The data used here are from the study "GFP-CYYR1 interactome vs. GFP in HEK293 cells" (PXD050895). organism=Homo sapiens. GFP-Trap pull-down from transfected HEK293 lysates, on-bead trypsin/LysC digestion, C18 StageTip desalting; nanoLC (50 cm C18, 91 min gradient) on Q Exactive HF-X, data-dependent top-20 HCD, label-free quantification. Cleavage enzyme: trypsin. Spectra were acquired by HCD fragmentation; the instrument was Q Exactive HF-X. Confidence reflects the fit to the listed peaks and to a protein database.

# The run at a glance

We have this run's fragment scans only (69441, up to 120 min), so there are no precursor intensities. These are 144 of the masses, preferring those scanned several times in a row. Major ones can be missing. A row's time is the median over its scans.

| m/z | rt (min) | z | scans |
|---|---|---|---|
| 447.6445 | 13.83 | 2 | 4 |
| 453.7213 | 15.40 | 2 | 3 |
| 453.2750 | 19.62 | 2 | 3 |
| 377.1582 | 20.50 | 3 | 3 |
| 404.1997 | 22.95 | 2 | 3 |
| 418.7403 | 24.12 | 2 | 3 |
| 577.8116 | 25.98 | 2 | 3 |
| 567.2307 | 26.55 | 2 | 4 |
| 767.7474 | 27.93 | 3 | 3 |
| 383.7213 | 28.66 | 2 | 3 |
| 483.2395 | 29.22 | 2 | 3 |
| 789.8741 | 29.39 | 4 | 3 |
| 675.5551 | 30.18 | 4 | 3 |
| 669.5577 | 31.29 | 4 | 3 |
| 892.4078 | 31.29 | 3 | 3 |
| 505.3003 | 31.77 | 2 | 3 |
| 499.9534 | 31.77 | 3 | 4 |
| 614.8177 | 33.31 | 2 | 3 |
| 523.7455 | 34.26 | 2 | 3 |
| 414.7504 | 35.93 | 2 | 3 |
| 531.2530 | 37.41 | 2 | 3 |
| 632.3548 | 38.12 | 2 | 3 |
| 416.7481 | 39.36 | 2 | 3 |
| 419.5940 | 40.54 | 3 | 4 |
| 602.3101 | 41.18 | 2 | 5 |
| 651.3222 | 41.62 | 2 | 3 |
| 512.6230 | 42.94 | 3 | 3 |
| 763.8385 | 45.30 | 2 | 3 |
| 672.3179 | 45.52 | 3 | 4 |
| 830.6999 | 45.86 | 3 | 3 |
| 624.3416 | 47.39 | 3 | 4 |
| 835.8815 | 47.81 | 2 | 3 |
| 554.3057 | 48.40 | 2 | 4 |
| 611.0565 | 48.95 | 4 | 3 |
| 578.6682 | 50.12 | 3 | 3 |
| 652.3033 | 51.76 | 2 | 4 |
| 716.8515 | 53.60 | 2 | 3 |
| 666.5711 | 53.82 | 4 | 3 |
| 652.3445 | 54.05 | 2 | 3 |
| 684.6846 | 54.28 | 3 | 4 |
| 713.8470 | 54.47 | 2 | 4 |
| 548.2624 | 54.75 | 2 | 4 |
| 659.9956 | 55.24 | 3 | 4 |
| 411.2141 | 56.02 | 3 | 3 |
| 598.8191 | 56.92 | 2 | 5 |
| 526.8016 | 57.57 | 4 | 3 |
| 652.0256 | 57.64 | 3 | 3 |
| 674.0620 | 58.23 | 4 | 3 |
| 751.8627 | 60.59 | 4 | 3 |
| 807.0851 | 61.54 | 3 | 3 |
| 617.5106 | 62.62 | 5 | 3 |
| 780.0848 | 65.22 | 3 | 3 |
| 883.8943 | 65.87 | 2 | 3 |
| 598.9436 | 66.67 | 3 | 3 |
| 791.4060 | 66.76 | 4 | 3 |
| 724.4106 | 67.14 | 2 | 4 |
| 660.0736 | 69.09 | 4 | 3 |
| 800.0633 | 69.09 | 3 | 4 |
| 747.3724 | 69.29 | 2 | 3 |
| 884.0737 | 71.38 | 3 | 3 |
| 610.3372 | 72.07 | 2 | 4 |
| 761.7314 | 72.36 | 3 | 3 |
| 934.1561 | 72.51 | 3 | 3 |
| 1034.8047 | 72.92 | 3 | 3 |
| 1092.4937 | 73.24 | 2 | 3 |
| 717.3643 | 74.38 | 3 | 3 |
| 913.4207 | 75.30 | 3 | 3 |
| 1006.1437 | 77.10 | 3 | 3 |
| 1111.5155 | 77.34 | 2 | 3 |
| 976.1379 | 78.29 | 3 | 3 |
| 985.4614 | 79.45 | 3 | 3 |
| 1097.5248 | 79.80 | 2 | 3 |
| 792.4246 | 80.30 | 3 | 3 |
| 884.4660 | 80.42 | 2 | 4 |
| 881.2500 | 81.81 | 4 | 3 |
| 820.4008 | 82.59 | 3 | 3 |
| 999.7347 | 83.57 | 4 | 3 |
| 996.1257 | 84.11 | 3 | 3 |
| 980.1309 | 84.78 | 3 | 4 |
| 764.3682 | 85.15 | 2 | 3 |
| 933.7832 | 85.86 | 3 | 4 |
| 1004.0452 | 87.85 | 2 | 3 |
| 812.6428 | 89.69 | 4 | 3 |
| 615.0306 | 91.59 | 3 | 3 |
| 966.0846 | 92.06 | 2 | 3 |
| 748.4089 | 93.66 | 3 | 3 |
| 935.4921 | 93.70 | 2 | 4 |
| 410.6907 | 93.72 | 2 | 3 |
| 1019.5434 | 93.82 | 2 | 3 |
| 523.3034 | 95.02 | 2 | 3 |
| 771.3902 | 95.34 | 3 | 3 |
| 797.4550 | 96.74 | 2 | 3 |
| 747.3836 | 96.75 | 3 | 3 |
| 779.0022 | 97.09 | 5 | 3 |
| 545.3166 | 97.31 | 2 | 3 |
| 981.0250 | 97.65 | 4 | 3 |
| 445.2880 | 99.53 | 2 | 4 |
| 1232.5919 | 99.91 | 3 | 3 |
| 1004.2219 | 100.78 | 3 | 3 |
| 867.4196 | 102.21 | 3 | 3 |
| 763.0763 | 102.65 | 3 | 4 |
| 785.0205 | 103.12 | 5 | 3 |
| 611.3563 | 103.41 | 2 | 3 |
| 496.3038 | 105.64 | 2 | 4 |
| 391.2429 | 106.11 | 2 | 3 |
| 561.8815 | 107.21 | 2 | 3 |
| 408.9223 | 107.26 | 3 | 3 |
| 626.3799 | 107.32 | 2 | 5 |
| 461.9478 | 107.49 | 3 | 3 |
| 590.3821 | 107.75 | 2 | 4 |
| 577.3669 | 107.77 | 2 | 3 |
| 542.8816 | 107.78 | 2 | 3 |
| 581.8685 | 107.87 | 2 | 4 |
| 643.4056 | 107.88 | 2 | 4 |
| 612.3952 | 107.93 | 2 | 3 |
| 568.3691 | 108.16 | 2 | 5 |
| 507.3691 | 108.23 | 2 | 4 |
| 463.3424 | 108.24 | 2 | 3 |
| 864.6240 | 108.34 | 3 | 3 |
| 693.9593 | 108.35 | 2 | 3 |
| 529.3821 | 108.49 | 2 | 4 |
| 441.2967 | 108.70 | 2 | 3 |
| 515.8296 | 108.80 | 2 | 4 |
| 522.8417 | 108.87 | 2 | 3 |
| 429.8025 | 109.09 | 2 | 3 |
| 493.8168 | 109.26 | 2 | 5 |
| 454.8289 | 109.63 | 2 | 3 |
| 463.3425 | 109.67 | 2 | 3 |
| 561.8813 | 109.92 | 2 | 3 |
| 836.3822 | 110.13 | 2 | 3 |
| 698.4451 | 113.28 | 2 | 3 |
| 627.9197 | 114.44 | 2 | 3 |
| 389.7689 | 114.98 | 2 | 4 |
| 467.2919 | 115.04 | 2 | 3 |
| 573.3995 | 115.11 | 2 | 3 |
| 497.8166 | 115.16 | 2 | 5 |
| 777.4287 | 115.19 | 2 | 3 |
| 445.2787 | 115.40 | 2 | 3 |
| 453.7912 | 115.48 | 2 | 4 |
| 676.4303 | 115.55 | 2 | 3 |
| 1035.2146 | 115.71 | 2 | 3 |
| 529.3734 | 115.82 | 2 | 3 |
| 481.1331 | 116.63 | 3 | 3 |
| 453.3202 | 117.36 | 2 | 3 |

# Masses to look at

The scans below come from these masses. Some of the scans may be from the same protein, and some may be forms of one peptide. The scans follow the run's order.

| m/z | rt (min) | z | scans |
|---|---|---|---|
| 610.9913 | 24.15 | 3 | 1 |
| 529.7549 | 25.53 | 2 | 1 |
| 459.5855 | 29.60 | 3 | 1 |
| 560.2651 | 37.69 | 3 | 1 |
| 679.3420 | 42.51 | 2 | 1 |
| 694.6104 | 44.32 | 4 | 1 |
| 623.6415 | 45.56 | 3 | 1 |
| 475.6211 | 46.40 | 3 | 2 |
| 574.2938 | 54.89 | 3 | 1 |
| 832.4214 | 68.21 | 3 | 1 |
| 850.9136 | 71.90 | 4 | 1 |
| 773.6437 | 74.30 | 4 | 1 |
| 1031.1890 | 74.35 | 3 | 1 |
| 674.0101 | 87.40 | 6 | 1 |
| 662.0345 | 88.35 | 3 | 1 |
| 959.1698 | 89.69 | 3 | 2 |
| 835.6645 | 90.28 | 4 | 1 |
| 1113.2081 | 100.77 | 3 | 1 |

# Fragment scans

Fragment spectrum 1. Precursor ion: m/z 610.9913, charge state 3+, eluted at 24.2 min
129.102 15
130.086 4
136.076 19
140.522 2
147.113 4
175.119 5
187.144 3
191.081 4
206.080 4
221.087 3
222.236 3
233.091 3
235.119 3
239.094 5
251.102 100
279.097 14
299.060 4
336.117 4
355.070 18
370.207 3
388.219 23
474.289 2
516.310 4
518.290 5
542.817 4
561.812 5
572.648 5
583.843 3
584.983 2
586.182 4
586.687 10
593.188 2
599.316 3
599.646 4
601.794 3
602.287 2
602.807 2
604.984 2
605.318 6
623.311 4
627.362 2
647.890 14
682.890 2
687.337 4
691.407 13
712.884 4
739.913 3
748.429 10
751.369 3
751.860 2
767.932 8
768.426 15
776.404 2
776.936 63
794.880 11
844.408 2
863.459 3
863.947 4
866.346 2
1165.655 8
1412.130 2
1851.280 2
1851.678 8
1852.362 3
Peak labels: 147.113 is y1+ +K, 388.219 is y4+ +PGS, 516.310 is y5+ +K, 474.289 is y8++ +RFK, 542.817 is y9++ +H, 647.890 is y11++ +PL, 691.407 is y12++ +S, 748.429 is y13++ +N, 776.936 is y14++ +G, 518.290 is y14+++, 572.648 is y15+++ +Y, 279.097 is b2+ +DY, 336.117 is b3+ +G, 129.102 is y1-H2O+, 130.086 is y1-NH3+, 370.207 is y4-H2O+, 682.890 is y12-NH3++, 739.913 is y13-NH3++, 767.932 is y14-H2O++, 768.426 is y14-NH3++, 251.102 is a2+, 604.984 is prec-H2O+++, 605.318 is prec-NH3+++, 136.076 is imm. Y
Proposed peptides:
  DYGNSPLHRFKKPGSK (0.99)
Source protein: Polypyrimidine tract-binding protein 1 (PTBP1, P26599)

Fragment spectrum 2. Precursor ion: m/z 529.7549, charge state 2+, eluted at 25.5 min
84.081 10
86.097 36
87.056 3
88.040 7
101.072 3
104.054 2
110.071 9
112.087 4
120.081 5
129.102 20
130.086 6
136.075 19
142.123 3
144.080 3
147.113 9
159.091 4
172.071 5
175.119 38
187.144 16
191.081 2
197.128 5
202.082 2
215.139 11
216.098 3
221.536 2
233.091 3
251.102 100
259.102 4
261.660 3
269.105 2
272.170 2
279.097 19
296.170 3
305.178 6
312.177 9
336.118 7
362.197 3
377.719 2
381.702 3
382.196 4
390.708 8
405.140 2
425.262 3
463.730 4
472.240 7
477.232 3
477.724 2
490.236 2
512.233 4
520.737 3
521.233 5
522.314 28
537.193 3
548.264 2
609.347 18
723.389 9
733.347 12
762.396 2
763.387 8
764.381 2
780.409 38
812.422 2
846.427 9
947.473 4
Compared with scan 1, this peptide measures about 772.46 Da lighter. Shared peaks include that scan's b2+ and b3+. Moved by the same mass, divided by the ion's charge: scan 1's y11++ to 261.660 (y4++ here), y12++ to 305.178 (y5++ here), y13++ to 362.197 (y6++ here), y14++ to 390.708 (y7++ here).
Peak labels: 175.119 is y1+ +R, 312.177 is y2+ +H, 425.262 is y3+ +L, 522.314 is y4+ +P, 261.660 is y4++, 609.347 is y5+ +S, 305.178 is y5++, 723.389 is y6+ +N, 362.197 is y6++, 780.409 is y7+ +G, 390.708 is y7++, 472.240 is y8++ +Y, 279.097 is b2+ +DY, 336.118 is b3+ +G, 537.193 is b5+ +NS, 296.170 is y5-H2O++, 762.396 is y7-H2O+, 763.387 is y7-NH3+, 381.702 is y7-H2O++, 382.196 is y7-NH3++, 463.730 is y8-NH3++, 88.040 is a1+, 251.102 is a2+, 172.071 is internal GN, 202.082 is internal NS, 259.102 is internal GNS, 86.097 is imm. L/I, 87.056 is imm. N, 110.071 is imm. H, 112.087 is imm. R-NH3, 136.075 is imm. Y
Proposed peptides:
  DYGNSPLHR (0.99)
Source protein: Polypyrimidine tract-binding protein 1 (PTBP1, P26599)

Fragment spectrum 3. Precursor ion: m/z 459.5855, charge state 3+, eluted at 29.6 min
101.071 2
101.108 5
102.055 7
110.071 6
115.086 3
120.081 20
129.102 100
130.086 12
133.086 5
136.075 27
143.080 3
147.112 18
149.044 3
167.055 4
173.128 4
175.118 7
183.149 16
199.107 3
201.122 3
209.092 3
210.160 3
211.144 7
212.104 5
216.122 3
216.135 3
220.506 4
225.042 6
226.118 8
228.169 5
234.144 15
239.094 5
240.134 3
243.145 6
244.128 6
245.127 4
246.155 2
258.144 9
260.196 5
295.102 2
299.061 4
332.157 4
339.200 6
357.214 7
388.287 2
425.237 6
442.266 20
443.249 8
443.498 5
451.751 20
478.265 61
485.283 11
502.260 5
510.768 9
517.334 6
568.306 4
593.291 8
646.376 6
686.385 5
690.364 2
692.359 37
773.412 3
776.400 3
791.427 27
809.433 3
Peak labels: 147.112 is y1+ +K, 260.196 is y2+ +I, 388.287 is y3+ +K, 517.334 is y4+ +E, 646.376 is y5+ +E, 809.433 is y6+ +Y, 510.768 is y8++ +PN, 244.128 is b2+ +DK, 357.214 is b3+ +L, 568.306 is b5+ +PN, 129.102 is y1-H2O+, 130.086 is y1-NH3+, 791.427 is y6-H2O+, 502.260 is y8-NH3++, 226.118 is b2-H2O+, 339.200 is b3-H2O+, 216.135 is a2+, 101.108 is imm. K, 102.055 is imm. E, 136.075 is imm. Y
Proposed peptides:
  DKLPNYEEKIK (0.99)
Source protein: Acireductone dioxygenase (ADI1, Q9BV57)
Probably co-isolated: KVVDPFSK, 2+, precursor 460.27. Ions: 228.169 is b2+, 234.144 is y2+, 442.266 is b4+, 478.265 is y4+, 593.291 is y5+, 686.385 is b6+, 692.359 is y6+, 773.412 is b7+

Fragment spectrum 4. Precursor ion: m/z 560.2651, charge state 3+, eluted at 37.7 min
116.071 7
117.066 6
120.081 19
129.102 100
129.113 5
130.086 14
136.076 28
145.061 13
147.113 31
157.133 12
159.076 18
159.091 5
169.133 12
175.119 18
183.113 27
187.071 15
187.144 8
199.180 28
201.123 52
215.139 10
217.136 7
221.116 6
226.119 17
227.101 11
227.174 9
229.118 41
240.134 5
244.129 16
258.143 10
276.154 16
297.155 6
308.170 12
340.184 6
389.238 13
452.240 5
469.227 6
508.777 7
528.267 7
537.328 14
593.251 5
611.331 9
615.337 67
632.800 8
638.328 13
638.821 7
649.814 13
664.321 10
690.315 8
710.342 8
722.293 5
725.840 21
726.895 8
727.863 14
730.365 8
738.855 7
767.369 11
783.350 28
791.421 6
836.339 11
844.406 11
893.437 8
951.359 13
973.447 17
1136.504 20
Peak labels: 147.113 is y1+ +K, 276.154 is y2+ +E, 389.238 is y3+ +L, 615.337 is y5+ +PE, 308.170 is y5++, 730.365 is y6+ +D, 844.406 is y7+ +N, 973.447 is y8+ +E, 1136.504 is y9+ +Y, 632.800 is y10++ +K, 690.315 is y11++ +D, 725.840 is y12++ +A, 783.350 is y13++ +D, 229.118 is b2+ +LD, 129.102 is y1-H2O+, 130.086 is y1-NH3+, 258.143 is y2-H2O+, 201.123 is a2+, 159.076 is internal DA-CO, 187.071 is internal DA, 227.101 is internal PE, 244.129 is internal DK, 340.184 is internal PEL, 469.227 is internal PELE, 136.076 is imm. Y
Proposed peptides:
  LDADKYENDPELEK (0.99)
Source protein: Acireductone dioxygenase (ADI1, Q9BV57)

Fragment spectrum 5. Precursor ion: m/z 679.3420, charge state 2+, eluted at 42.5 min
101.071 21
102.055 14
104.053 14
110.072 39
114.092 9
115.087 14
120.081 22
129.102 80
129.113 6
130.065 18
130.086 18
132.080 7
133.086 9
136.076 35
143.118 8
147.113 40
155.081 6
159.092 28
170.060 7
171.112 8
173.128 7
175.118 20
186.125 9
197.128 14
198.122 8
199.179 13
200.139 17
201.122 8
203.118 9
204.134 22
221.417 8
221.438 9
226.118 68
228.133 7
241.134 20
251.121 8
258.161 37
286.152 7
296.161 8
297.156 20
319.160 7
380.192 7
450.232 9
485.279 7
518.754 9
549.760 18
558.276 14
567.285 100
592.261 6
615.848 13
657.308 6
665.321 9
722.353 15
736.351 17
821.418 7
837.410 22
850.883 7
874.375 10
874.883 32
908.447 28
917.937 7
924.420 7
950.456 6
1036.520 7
Peak labels: 147.113 is y1+ +K, 204.134 is y2+ +G, 319.160 is y3+ +D, 665.321 is y6+ +SMK, 837.410 is y8+ +TA, 908.447 is y9+ +A, 1036.520 is y10+ +Q, 518.754 is y10++, 567.285 is y11++ +P, 450.232 is b4+, 129.102 is y1-H2O+, 130.086 is y1-NH3+, 186.125 is y2-H2O+, 558.276 is y11-H2O++, 197.128 is a2+, 297.156 is internal PQA, 101.071 is imm. Q, 104.053 is imm. M
Proposed peptides:
  (pyro)-QIPQATASMKDGK (0.99)
Source protein: D-3-phosphoglycerate dehydrogenase (PHGDH, O43175)

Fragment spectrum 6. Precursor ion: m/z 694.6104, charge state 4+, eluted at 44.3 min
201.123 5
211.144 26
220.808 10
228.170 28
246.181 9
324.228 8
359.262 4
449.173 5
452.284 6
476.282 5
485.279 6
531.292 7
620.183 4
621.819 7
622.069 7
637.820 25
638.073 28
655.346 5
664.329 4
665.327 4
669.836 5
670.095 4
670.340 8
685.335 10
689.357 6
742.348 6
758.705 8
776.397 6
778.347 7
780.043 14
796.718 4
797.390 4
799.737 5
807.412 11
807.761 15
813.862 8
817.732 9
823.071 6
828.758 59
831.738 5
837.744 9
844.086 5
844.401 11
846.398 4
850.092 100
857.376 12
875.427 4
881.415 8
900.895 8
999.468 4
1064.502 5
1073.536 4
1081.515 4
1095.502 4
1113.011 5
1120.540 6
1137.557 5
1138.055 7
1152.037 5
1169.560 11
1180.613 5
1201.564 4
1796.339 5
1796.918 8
Peak labels: 246.181 is y2+ +VK, 359.262 is y3+ +L, 813.862 is y13++, 999.468 is y16++ +SRQ, 1113.011 is y18++ +QV, 742.348 is y18+++, 1169.560 is y19++ +L, 780.043 is y19+++, 817.732 is y20+++ +L, 850.092 is y21+++ +P, 637.820 is y21++++, 228.170 is b2+ +VK, 844.086 is b21+++, 1137.557 is y19-CH4SO++, 211.144 is b2-NH3+, 324.228 is internal PLL, 452.284 is internal PLLQ, 638.073 is y21++++ M+1, 1138.055 is y19-CH4SO++ M+1
Proposed peptides:
  VKPLLQVSRQEEEM(ox)M(ox)AKEEELVK (0.90)
Source protein: Myosin-9 (MYH9, P35579)

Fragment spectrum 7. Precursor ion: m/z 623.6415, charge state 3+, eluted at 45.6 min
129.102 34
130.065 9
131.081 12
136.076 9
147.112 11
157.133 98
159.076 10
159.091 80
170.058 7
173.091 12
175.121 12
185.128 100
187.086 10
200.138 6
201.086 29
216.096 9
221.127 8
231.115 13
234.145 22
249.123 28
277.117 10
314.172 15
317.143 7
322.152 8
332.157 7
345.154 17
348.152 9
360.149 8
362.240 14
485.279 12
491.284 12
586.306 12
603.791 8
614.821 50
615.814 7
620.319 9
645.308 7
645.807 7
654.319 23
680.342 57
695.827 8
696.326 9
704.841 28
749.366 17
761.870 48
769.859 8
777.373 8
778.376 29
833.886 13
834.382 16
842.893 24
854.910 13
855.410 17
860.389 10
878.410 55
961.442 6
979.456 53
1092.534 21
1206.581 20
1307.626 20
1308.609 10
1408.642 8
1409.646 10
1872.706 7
Peak labels: 147.112 is y1+ +K, 234.145 is y2+ +S, 362.240 is y3+ +K, 491.284 is y4+ +E, 620.319 is y5+ +E, 749.366 is y6+ +E, 878.410 is y7+ +E, 979.456 is y8+ +T, 1092.534 is y9+ +L, 1206.581 is y10+ +N, 603.791 is y10++, 1307.626 is y11+ +T, 654.319 is y11++, 704.841 is y12++ +T, 778.376 is y13++ +F, 842.893 is y14++ +E, 185.128 is b2+ +IA, 314.172 is b3+ +E, 777.373 is b7+, 129.102 is y1-H2O+, 860.389 is y7-H2O+, 961.442 is y8-H2O+, 645.308 is y11-H2O++, 645.807 is y11-NH3++, 695.827 is y12-H2O++, 696.326 is y12-NH3++, 769.859 is y13-NH3++, 833.886 is y14-H2O++, 834.382 is y14-NH3++, 157.133 is a2+, 173.091 is internal AE-CO, 201.086 is internal AE, 216.096 is internal TN, 221.127 is internal FT-CO, 249.123 is internal FT, 277.117 is internal EF, 317.143 is internal TTN, 348.152 is internal AEF
Proposed peptides:
  IAEFTTNLTEEEEKSK (0.99)
Source protein: Myosin-9 (MYH9, P35579)

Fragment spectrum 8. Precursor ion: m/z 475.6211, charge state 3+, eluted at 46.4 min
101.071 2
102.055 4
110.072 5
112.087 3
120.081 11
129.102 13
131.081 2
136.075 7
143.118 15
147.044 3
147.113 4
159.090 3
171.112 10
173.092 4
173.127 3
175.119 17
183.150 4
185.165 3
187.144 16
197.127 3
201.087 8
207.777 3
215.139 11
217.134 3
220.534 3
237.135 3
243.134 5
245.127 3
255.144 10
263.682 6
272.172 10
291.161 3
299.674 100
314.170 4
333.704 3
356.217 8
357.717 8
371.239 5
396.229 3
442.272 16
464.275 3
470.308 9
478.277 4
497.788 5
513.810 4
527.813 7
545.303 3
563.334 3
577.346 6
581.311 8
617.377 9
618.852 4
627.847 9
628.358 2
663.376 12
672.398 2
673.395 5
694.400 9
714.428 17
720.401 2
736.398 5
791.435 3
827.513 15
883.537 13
Peak labels: 175.119 is y1+ +R, 272.172 is y2+ +P, 371.239 is y3+ +V, 470.308 is y4+ +V, 617.377 is y5+ +F, 714.428 is y6+ +P, 357.717 is y6++, 827.513 is y7+ +L, 299.674 is b5++, 356.217 is b6++ +L, 478.277 is b8++ +PF, 527.813 is b9++ +V, 577.346 is b10++ +V, 255.144 is y2-NH3+, 581.311 is b5-NH3+, 291.161 is b5-NH3++, 694.400 is b6-NH3+, 396.229 is b7-NH3++, 197.127 is internal VP, 217.134 is internal PF-CO, 245.127 is internal PF, 112.087 is imm. R-NH3, 120.081 is imm. F
Proposed peptides:
  LRRGDLPFVVPR (0.99)
Source protein: Myosin-9 (MYH9, P35579)

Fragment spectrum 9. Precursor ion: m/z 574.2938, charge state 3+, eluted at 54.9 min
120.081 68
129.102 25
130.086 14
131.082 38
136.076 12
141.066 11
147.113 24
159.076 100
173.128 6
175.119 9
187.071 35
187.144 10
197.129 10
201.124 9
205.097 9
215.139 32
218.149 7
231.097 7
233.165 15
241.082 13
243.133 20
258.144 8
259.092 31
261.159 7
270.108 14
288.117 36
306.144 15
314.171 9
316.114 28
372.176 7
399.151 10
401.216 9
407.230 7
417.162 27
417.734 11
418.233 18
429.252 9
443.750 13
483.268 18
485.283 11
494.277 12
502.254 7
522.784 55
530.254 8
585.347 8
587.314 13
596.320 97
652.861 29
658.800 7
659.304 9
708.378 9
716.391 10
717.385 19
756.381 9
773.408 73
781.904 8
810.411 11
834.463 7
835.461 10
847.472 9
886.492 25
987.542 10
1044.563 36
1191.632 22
Peak labels: 147.113 is y1+ +K, 218.149 is y2+ +A, 585.347 is y5+ +RPN, 716.391 is y6+ +M, 773.408 is y7+ +G, 886.492 is y8+ +I, 443.750 is y8++, 987.542 is y9+ +T, 494.277 is y9++, 1044.563 is y10+ +G, 522.784 is y10++, 1191.632 is y11+ +F, 596.320 is y11++, 652.861 is y12++ +I, 717.385 is y13++ +E, 781.904 is y14++ +E, 810.411 is y15++ +G, 159.076 is b2+ +TG, 288.117 is b3+ +E, 417.162 is b4+ +E, 129.102 is y1-H2O+, 130.086 is y1-NH3+, 201.124 is y2-NH3+, 756.381 is y7-NH3+, 587.314 is y11-H2O++, 708.378 is y13-H2O++, 141.066 is b2-H2O+, 270.108 is b3-H2O+, 399.151 is b4-H2O+, 659.304 is b6-H2O+, 131.082 is a2+, 187.071 is internal GE, 187.144 is internal TI-CO, 197.129 is internal TI-H2O, 205.097 is internal FG, 215.139 is internal TI, 231.097 is internal EE-CO, 233.165 is internal IF-CO, 241.082 is internal EE-H2O, 243.133 is internal EI, 259.092 is internal EE, 261.159 is internal IF, 306.144 is internal FGT, 316.114 is internal GEE, 372.176 is internal EEI, 120.081 is imm. F
Proposed peptides:
  TGEEIFGTIGMRPNAK (0.99)
Source protein: Protein arginine N-methyltransferase 1 (PRMT1, Q99873)

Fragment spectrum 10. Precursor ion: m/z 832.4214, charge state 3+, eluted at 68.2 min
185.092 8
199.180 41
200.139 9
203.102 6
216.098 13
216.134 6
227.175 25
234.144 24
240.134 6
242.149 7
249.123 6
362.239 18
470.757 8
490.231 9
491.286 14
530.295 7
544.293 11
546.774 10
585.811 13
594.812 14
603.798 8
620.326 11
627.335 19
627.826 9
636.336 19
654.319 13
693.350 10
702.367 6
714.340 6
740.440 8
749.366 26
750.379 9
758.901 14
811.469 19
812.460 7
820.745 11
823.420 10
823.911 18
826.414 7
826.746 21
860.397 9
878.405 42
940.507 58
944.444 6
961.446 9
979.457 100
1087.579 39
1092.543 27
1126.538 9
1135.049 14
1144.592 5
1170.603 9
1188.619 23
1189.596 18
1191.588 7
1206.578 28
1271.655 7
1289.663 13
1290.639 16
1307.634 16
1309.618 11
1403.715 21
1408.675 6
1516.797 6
Against scan 7, this peptide measures about 626.34 Da heavier. Recurring here: scan 7's y6+, y7+, y8+, y9+, y10+, y10++, y11+ and y11++. Moved by the same mass: that scan's b2+ to 811.469 (b7+ here), b3+ to 940.507 (b8+ here), b7+ to 1403.715 (b12+ here).
Peak labels: 234.144 is y2+ +SK, 362.239 is y3+ +K, 491.286 is y4+ +E, 620.326 is y5+ +E, 749.366 is y6+ +E, 878.405 is y7+ +E, 979.457 is y8+ +T, 490.231 is y8++, 1092.543 is y9+ +L, 546.774 is y9++, 1206.578 is y10+ +N, 603.798 is y10++, 1307.634 is y11+ +T, 654.319 is y11++, 1408.675 is y12+ +T, 1135.049 is y19++, 1191.588 is y20++ +L, 227.175 is b2+ +LL, 740.440 is b6+, 811.469 is b7+ +A, 940.507 is b8+ +E, 470.757 is b8++, 1087.579 is b9+ +F, 544.293 is b9++, 1188.619 is b10+ +T, 594.812 is b10++, 1289.663 is b11+ +T, 1403.715 is b12+ +N, 702.367 is b12++, 1516.797 is b13+ +L, 758.901 is b13++, 216.134 is y2-H2O+, 860.397 is y7-H2O+, 961.446 is y8-H2O+, 1126.538 is y19-NH3++, 1170.603 is b10-H2O+, 585.811 is b10-H2O++, 1271.655 is b11-H2O+, 636.336 is b11-H2O++, 693.350 is b12-H2O++, 750.379 is b13-NH3++, 199.180 is a2+, 826.414 is prec-H2O+++, 826.746 is prec-NH3+++, 185.092 is internal TT-H2O, 203.102 is internal TT, 216.098 is internal TN, 249.123 is internal FT
Proposed peptides:
  LLEDRIAEFTTNLTEEEEKSK (0.99)
Source protein: Myosin-9 (MYH9, P35579)

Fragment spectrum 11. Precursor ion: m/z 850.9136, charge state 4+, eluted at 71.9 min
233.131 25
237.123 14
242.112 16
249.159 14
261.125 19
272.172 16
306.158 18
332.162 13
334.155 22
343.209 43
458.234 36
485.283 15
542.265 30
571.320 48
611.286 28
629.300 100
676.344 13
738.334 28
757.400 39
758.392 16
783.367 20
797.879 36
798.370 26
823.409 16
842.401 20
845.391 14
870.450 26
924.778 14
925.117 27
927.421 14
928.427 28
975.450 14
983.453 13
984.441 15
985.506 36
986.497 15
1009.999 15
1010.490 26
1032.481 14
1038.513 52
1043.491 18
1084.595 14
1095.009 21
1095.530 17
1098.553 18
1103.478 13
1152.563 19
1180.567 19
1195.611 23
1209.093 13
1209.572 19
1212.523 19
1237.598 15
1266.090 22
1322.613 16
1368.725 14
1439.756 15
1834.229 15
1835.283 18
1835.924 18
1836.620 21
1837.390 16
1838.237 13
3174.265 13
Peak labels: 272.172 is y2+ +PR, 343.209 is y3+ +A, 458.234 is y4+ +D, 571.320 is y5+ +L, 757.400 is y6+ +W, 985.506 is y8+ +DL, 1009.999 is y19++, 1038.513 is y20++ +G, 1180.567 is y24++, 1209.093 is y25++ +G, 1237.598 is y26++ +G, 924.778 is y30+++, 542.265 is b5+, 629.300 is b6+ +S, 783.367 is b8+ +PG, 927.421 is b10+ +SG, 984.441 is b11+ +G, 1212.523 is b15+, 1103.478 is b26++, 1266.090 is b29++ +PID, 1322.613 is b30++ +L, 611.286 is b6-H2O+, 1095.009 is b26-NH3++, 242.112 is internal SPG, 925.117 is y30+++ M+1
Proposed peptides:
  RNEAASPGSGGGGGGLGPGAHGYGPSPIDLWLDAPR (0.90)
Source protein: Homeobox protein Hox-A10 (HOXA10, P31260)

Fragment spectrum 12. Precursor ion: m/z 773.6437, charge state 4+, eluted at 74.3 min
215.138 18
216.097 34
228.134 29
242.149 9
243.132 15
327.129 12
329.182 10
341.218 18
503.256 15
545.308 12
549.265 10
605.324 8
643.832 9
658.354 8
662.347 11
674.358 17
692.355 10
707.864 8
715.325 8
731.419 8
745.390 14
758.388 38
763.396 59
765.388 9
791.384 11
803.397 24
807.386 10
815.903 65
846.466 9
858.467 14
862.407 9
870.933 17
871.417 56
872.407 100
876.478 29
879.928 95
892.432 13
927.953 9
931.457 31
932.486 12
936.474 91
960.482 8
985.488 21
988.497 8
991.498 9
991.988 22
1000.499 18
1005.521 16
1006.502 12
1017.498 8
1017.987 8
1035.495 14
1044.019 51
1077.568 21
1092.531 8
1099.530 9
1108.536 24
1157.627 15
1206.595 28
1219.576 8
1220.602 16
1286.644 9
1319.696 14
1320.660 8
Peak labels: 545.308 is y4+, 674.358 is y5+ +E, 803.397 is y6+ +E, 931.457 is y7+ +Q, 1157.627 is y9+ +LL, 643.832 is y10++ +E, 707.864 is y11++ +Q, 758.388 is y12++ +T, 815.903 is y13++ +D, 879.928 is y14++ +Q, 936.474 is y15++ +L, 1000.499 is y16++ +Q, 1044.019 is y17++ +S, 1108.536 is y18++ +E, 215.138 is b2+ +LT, 605.324 is b5+ +KDF, 692.355 is b6+ +S, 763.396 is b7+ +A, 876.478 is b8+ +L, 1005.521 is b9+ +E, 1220.602 is b11+ +SQ, 807.386 is y13-NH3++, 870.933 is y14-H2O++, 871.417 is y14-NH3++, 927.953 is y15-NH3++, 991.498 is y16-H2O++, 991.988 is y16-NH3++, 1035.495 is y17-NH3++, 1099.530 is y18-H2O++, 745.390 is b7-H2O+, 858.467 is b8-H2O+, 988.497 is b9-NH3+, 658.354 is b12-H2O++, 216.097 is internal SQ, 242.149 is internal QL, 243.132 is internal LE, 329.182 is internal SQL
Proposed peptides:
  LTKDFSALESQLQDTQELLQEENRQK (0.99)
Source protein: Myosin-9 (MYH9, P35579)

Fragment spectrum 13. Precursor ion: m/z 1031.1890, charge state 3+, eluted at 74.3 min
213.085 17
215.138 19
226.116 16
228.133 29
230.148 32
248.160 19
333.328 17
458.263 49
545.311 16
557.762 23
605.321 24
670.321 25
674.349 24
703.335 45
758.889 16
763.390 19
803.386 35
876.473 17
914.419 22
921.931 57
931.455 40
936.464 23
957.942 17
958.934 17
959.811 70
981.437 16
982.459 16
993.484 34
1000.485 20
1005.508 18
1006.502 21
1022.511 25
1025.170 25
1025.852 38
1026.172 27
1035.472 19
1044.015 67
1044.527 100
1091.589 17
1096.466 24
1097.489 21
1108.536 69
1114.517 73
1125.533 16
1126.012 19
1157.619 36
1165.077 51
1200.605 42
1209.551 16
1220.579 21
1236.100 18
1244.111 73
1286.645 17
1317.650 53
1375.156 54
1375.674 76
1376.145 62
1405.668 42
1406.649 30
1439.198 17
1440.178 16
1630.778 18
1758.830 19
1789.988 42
The same neutral mass as scan 12, at another charge and at about the same time. Recurring here: that scan's y5+, y6+, y7+, y9+, y15++, y16++, y17++ and y18++.
Peak labels: 545.311 is y4+, 674.349 is y5+ +E, 803.386 is y6+ +E, 931.455 is y7+ +Q, 1044.527 is y8+ +L, 1157.619 is y9+ +L, 1286.645 is y10+ +E, 1630.778 is y13+ +DTQ, 1758.830 is y14+ +Q, 936.464 is y15++ +L, 1000.485 is y16++ +Q, 1044.015 is y17++ +S, 1108.536 is y18++ +E, 1165.077 is y19++ +L, 1200.605 is y20++ +A, 1244.111 is y21++ +S, 1317.650 is y22++ +F, 1375.156 is y23++ +D, 1439.198 is y24++ +K, 993.484 is y25+++ +T, 215.138 is b2+ +LT, 458.263 is b4+ +KD, 605.321 is b5+ +F, 763.390 is b7+ +SA, 876.473 is b8+ +L, 1005.508 is b9+ +E, 1220.579 is b11+ +SQ, 914.419 is y7-NH3+, 1025.170 is prec-H2O+++, 230.148 is internal TK
Proposed peptides:
  LTKDFSALESQLQDTQELLQEENRQK (0.99)
Source protein: Myosin-9 (MYH9, P35579)

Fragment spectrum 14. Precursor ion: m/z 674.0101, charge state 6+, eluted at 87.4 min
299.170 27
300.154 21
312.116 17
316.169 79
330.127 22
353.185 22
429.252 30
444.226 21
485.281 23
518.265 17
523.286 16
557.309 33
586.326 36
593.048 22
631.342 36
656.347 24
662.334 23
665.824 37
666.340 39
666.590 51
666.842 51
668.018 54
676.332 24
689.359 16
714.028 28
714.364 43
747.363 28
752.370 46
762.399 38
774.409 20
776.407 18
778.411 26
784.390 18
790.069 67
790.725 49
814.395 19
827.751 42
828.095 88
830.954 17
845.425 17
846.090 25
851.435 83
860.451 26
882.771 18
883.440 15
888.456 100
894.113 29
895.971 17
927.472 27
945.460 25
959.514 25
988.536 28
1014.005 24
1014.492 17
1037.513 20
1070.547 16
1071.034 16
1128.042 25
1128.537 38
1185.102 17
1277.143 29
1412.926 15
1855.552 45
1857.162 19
Peak labels: 762.399 is y13++, 888.456 is y15++ +HD, 945.460 is y16++ +N, 1014.005 is y17++ +H, 676.332 is y17+++, 1070.547 is y18++ +L, 714.028 is y18+++, 1128.042 is y19++ +D, 752.370 is y19+++, 790.069 is y20+++ +I, 827.751 is y21+++ +L, 851.435 is y22+++ +A, 894.113 is y23+++ +Q, 316.169 is b3+ +MAL, 429.252 is b4+ +I, 557.309 is b5+ +Q, 814.395 is b8-H2O+, 299.170 is internal AVQ, 300.154 is internal EAV, 312.116 is internal EEA-H2O, 330.127 is internal EEA, 714.364 is y18+++ M+1, 1128.537 is y19++ M+1
Proposed peptides:
  MALIQMGSVEEAVQALIDLHNHDLGENHHLRVSFSK (0.90)
Source protein: Polypyrimidine tract-binding protein 1 (PTBP1, P26599)

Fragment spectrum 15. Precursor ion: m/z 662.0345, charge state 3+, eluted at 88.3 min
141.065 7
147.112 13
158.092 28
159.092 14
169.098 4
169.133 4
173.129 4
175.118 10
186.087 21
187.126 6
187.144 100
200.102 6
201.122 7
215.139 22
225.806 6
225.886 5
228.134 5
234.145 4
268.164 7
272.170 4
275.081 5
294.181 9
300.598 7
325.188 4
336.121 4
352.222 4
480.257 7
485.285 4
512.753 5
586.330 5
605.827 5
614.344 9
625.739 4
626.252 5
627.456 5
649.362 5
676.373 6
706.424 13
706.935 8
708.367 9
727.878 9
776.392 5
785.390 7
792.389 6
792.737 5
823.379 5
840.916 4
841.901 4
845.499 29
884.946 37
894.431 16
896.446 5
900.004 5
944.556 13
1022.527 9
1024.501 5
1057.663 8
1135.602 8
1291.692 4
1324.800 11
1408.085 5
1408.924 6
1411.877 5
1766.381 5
Peak labels: 147.112 is y1+ +K, 234.145 is y2+ +S, 845.499 is y8+, 1057.663 is y10+ +IV, 1324.800 is y13+ +PAV, 1411.877 is y14+ +S, 706.424 is y14++, 900.004 is y18++, 186.087 is b2+ +NA, 1022.527 is b11-H2O+, 1291.692 is b14-H2O+, 158.092 is a2+, 268.164 is internal PAV, 275.081 is internal GNC
Proposed peptides:
  NAGNCLSPAVIVGLLKEASK (0.90)
Source protein: D-3-phosphoglycerate dehydrogenase (PHGDH, O43175)

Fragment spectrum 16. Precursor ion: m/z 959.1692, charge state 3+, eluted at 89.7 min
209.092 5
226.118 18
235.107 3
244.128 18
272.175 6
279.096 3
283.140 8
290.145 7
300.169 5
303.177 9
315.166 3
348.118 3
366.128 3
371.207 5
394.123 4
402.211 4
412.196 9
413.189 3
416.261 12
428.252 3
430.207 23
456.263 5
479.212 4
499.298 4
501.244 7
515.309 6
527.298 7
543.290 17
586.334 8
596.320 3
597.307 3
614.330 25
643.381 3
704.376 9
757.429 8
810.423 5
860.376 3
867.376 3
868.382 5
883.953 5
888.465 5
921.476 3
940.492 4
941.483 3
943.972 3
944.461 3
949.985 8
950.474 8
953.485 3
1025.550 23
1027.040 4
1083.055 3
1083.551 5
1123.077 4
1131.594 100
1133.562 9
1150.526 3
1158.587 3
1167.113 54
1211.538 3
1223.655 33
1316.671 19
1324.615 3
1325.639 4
Peak labels: 290.145 is y2+ +DR, 402.211 is y7++, 704.376 is y12++, 810.423 is y14++ +PD, 883.953 is y15++ +F, 940.492 is y16++ +I, 1025.550 is y18++ +GL, 1083.055 is y19++ +D, 1131.594 is y20++ +P, 1167.113 is y21++ +A, 1223.655 is y22++ +L, 1316.671 is y23++ +W, 244.128 is b2+ +DK, 430.207 is b3+ +W, 543.290 is b4+ +L, 614.330 is b5+ +A, 1123.077 is y20-NH3++, 1158.587 is y21-NH3++, 226.118 is b2-H2O+, 412.196 is b3-H2O+, 413.189 is b3-NH3+, 596.320 is b5-H2O+, 597.307 is b5-NH3+, 586.334 is a5+, 953.485 is prec-NH3+++, 272.175 is internal WL-CO, 300.169 is internal WL, 371.207 is internal WLA, 499.298 is internal KWLA, 1083.551 is y19++ M+1
Proposed peptides:
  DKWLAPDGLIFPDRATLYVTAIEDR (0.99)
Source protein: Protein arginine N-methyltransferase 1 (PRMT1, Q99873)

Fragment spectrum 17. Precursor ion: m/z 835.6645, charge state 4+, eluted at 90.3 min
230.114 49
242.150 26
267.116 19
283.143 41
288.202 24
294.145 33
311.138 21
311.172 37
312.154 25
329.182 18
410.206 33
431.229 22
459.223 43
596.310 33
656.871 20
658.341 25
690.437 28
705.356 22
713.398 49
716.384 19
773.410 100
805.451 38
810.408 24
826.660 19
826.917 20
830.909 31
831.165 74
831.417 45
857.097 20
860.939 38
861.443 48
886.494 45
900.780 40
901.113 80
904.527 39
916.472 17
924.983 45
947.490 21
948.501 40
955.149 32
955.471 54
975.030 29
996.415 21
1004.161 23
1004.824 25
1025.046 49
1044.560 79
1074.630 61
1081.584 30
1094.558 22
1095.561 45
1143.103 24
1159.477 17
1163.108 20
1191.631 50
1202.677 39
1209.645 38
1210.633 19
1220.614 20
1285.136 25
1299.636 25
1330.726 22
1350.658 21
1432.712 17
Peak labels: 716.384 is y6+, 773.410 is y7+ +G, 886.494 is y8+ +I, 1044.560 is y10+ +GT, 1191.631 is y11+ +F, 596.310 is y11++, 810.408 is y15++, 860.939 is y16++ +T, 924.983 is y17++ +K, 1025.046 is y19++ +TV, 1081.584 is y20++ +L, 1163.108 is y21++ +Y, 1220.614 is y22++ +D, 1285.136 is y23++ +E, 857.097 is y23+++, 1350.658 is y24++ +M, 900.780 is y24+++, 955.149 is y25+++ +Y, 1004.161 is y26+++ +F, 230.114 is b2+ +QT, 329.182 is b3+ +V, 916.472 is y17-NH3++, 311.172 is b3-H2O+, 312.154 is b3-NH3+, 459.223 is b4-NH3+, 996.415 is b8-H2O+, 1159.477 is b9-H2O+, 830.909 is prec-H2O++++, 831.165 is prec-NH3++++, 283.143 is internal FY-CO, 311.138 is internal FY, 410.206 is internal VFY, 831.417 is prec-NH3++++ M+1, 861.443 is y16++ M+1, 901.113 is y24+++ M+1
Proposed peptides:
  QTVFYMEDYLTVKTGEEIFGTIGMRPNAK selected as M+1 (0.99)
Source protein: Protein arginine N-methyltransferase 1 (PRMT1, Q99873)

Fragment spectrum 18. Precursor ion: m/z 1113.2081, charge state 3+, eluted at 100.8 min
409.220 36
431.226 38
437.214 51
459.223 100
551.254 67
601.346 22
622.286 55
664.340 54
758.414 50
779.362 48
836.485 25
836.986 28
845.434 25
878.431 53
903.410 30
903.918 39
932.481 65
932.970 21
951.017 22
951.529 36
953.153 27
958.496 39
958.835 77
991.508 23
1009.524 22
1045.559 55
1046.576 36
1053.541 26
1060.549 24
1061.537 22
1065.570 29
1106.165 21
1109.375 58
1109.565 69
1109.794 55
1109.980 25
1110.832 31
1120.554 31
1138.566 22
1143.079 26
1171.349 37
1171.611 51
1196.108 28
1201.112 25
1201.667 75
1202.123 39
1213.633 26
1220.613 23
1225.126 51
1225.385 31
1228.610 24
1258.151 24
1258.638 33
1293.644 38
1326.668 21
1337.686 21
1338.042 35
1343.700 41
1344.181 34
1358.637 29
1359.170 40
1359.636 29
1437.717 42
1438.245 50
Peak labels: 1060.549 is y10+, 932.970 is y17++, 1228.610 is y22++, 1358.637 is y24++ +ME, 459.223 is b4+, 622.286 is b5+ +Y, 1326.668 is y24-CH4SO++, 431.226 is a4+
Proposed peptides:
  (pyro)-QTVFYMEDYLTVKTGEEIFGTIGM(ox)RPNAK (0.60)
Source protein: Protein arginine N-methyltransferase 1 (PRMT1, Q99873), if the peptide is right

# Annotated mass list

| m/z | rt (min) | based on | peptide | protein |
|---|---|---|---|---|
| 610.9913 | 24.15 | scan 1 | DYGNSPLHRFKKPGSK | PTBP1 |
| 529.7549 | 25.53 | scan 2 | DYGNSPLHR | PTBP1 |
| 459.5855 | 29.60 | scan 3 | DKLPNYEEKIK | ADI1 |
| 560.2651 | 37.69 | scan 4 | LDADKYENDPELEK | ADI1 |
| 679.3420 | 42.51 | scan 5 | (pyro)-QIPQATASMKDGK | PHGDH |
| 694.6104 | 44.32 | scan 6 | VKPLLQVSRQEEEM(ox)M(ox)AKEEELVK | MYH9 |
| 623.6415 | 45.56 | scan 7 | IAEFTTNLTEEEEKSK | MYH9 |
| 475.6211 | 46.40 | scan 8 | LRRGDLPFVVPR | MYH9 |
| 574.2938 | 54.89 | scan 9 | TGEEIFGTIGMRPNAK | PRMT1 |
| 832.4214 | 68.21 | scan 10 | LLEDRIAEFTTNLTEEEEKSK | MYH9 |
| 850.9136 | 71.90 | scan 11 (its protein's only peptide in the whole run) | RNEAASPGSGGGGGGLGPGAHGYGPSPIDLWLDAPR | HOXA10 (rests on one peptide) |
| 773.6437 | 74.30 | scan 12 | LTKDFSALESQLQDTQELLQEENRQK | MYH9 |
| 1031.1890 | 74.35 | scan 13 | LTKDFSALESQLQDTQELLQEENRQK | MYH9 |
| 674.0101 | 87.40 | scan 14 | MALIQMGSVEEAVQALIDLHNHDLGENHHLRVSFSK | PTBP1 |
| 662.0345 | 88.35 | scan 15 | NAGNCLSPAVIVGLLKEASK | PHGDH |
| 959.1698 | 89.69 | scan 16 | DKWLAPDGLIFPDRATLYVTAIEDR | PRMT1 |
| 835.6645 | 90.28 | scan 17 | QTVFYMEDYLTVKTGEEIFGTIGMRPNAK selected as M+1 | PRMT1 |
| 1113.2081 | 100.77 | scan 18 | (pyro)-QTVFYMEDYLTVKTGEEIFGTIGM(ox)RPNAK (uncertain) | PRMT1, if the peptide is right |

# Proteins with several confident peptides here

- Scans 1, 2 and 14: 3 peptides of Polypyrimidine tract-binding protein 1 (PTBP1, P26599). These scans cover residues 455-470 and 519-554 of its 557 residues.
- Scans 3 and 4: 2 peptides of Acireductone dioxygenase (ADI1, Q9BV57). These scans cover residues 41-54 and 72-82 of its 179 residues.
- Scans 5 and 15: 2 peptides of D-3-phosphoglycerate dehydrogenase (PHGDH, O43175). These scans cover residues 120-132 and 365-384 of its 533 residues.
- Scans 6, 7, 8, 10, 12 and 13: 5 peptides of Myosin-9 (MYH9, P35579). These scans cover residues 834-856, 996-1016, 1299-1324 and 1921-1932 of its 1960 residues.
- Scans 9, 16 and 17: 3 peptides of Protein arginine N-methyltransferase 1 (PRMT1, Q99873). These scans cover residues 182-206 and 314-342 of its 371 residues. Scan 18 may belong here too.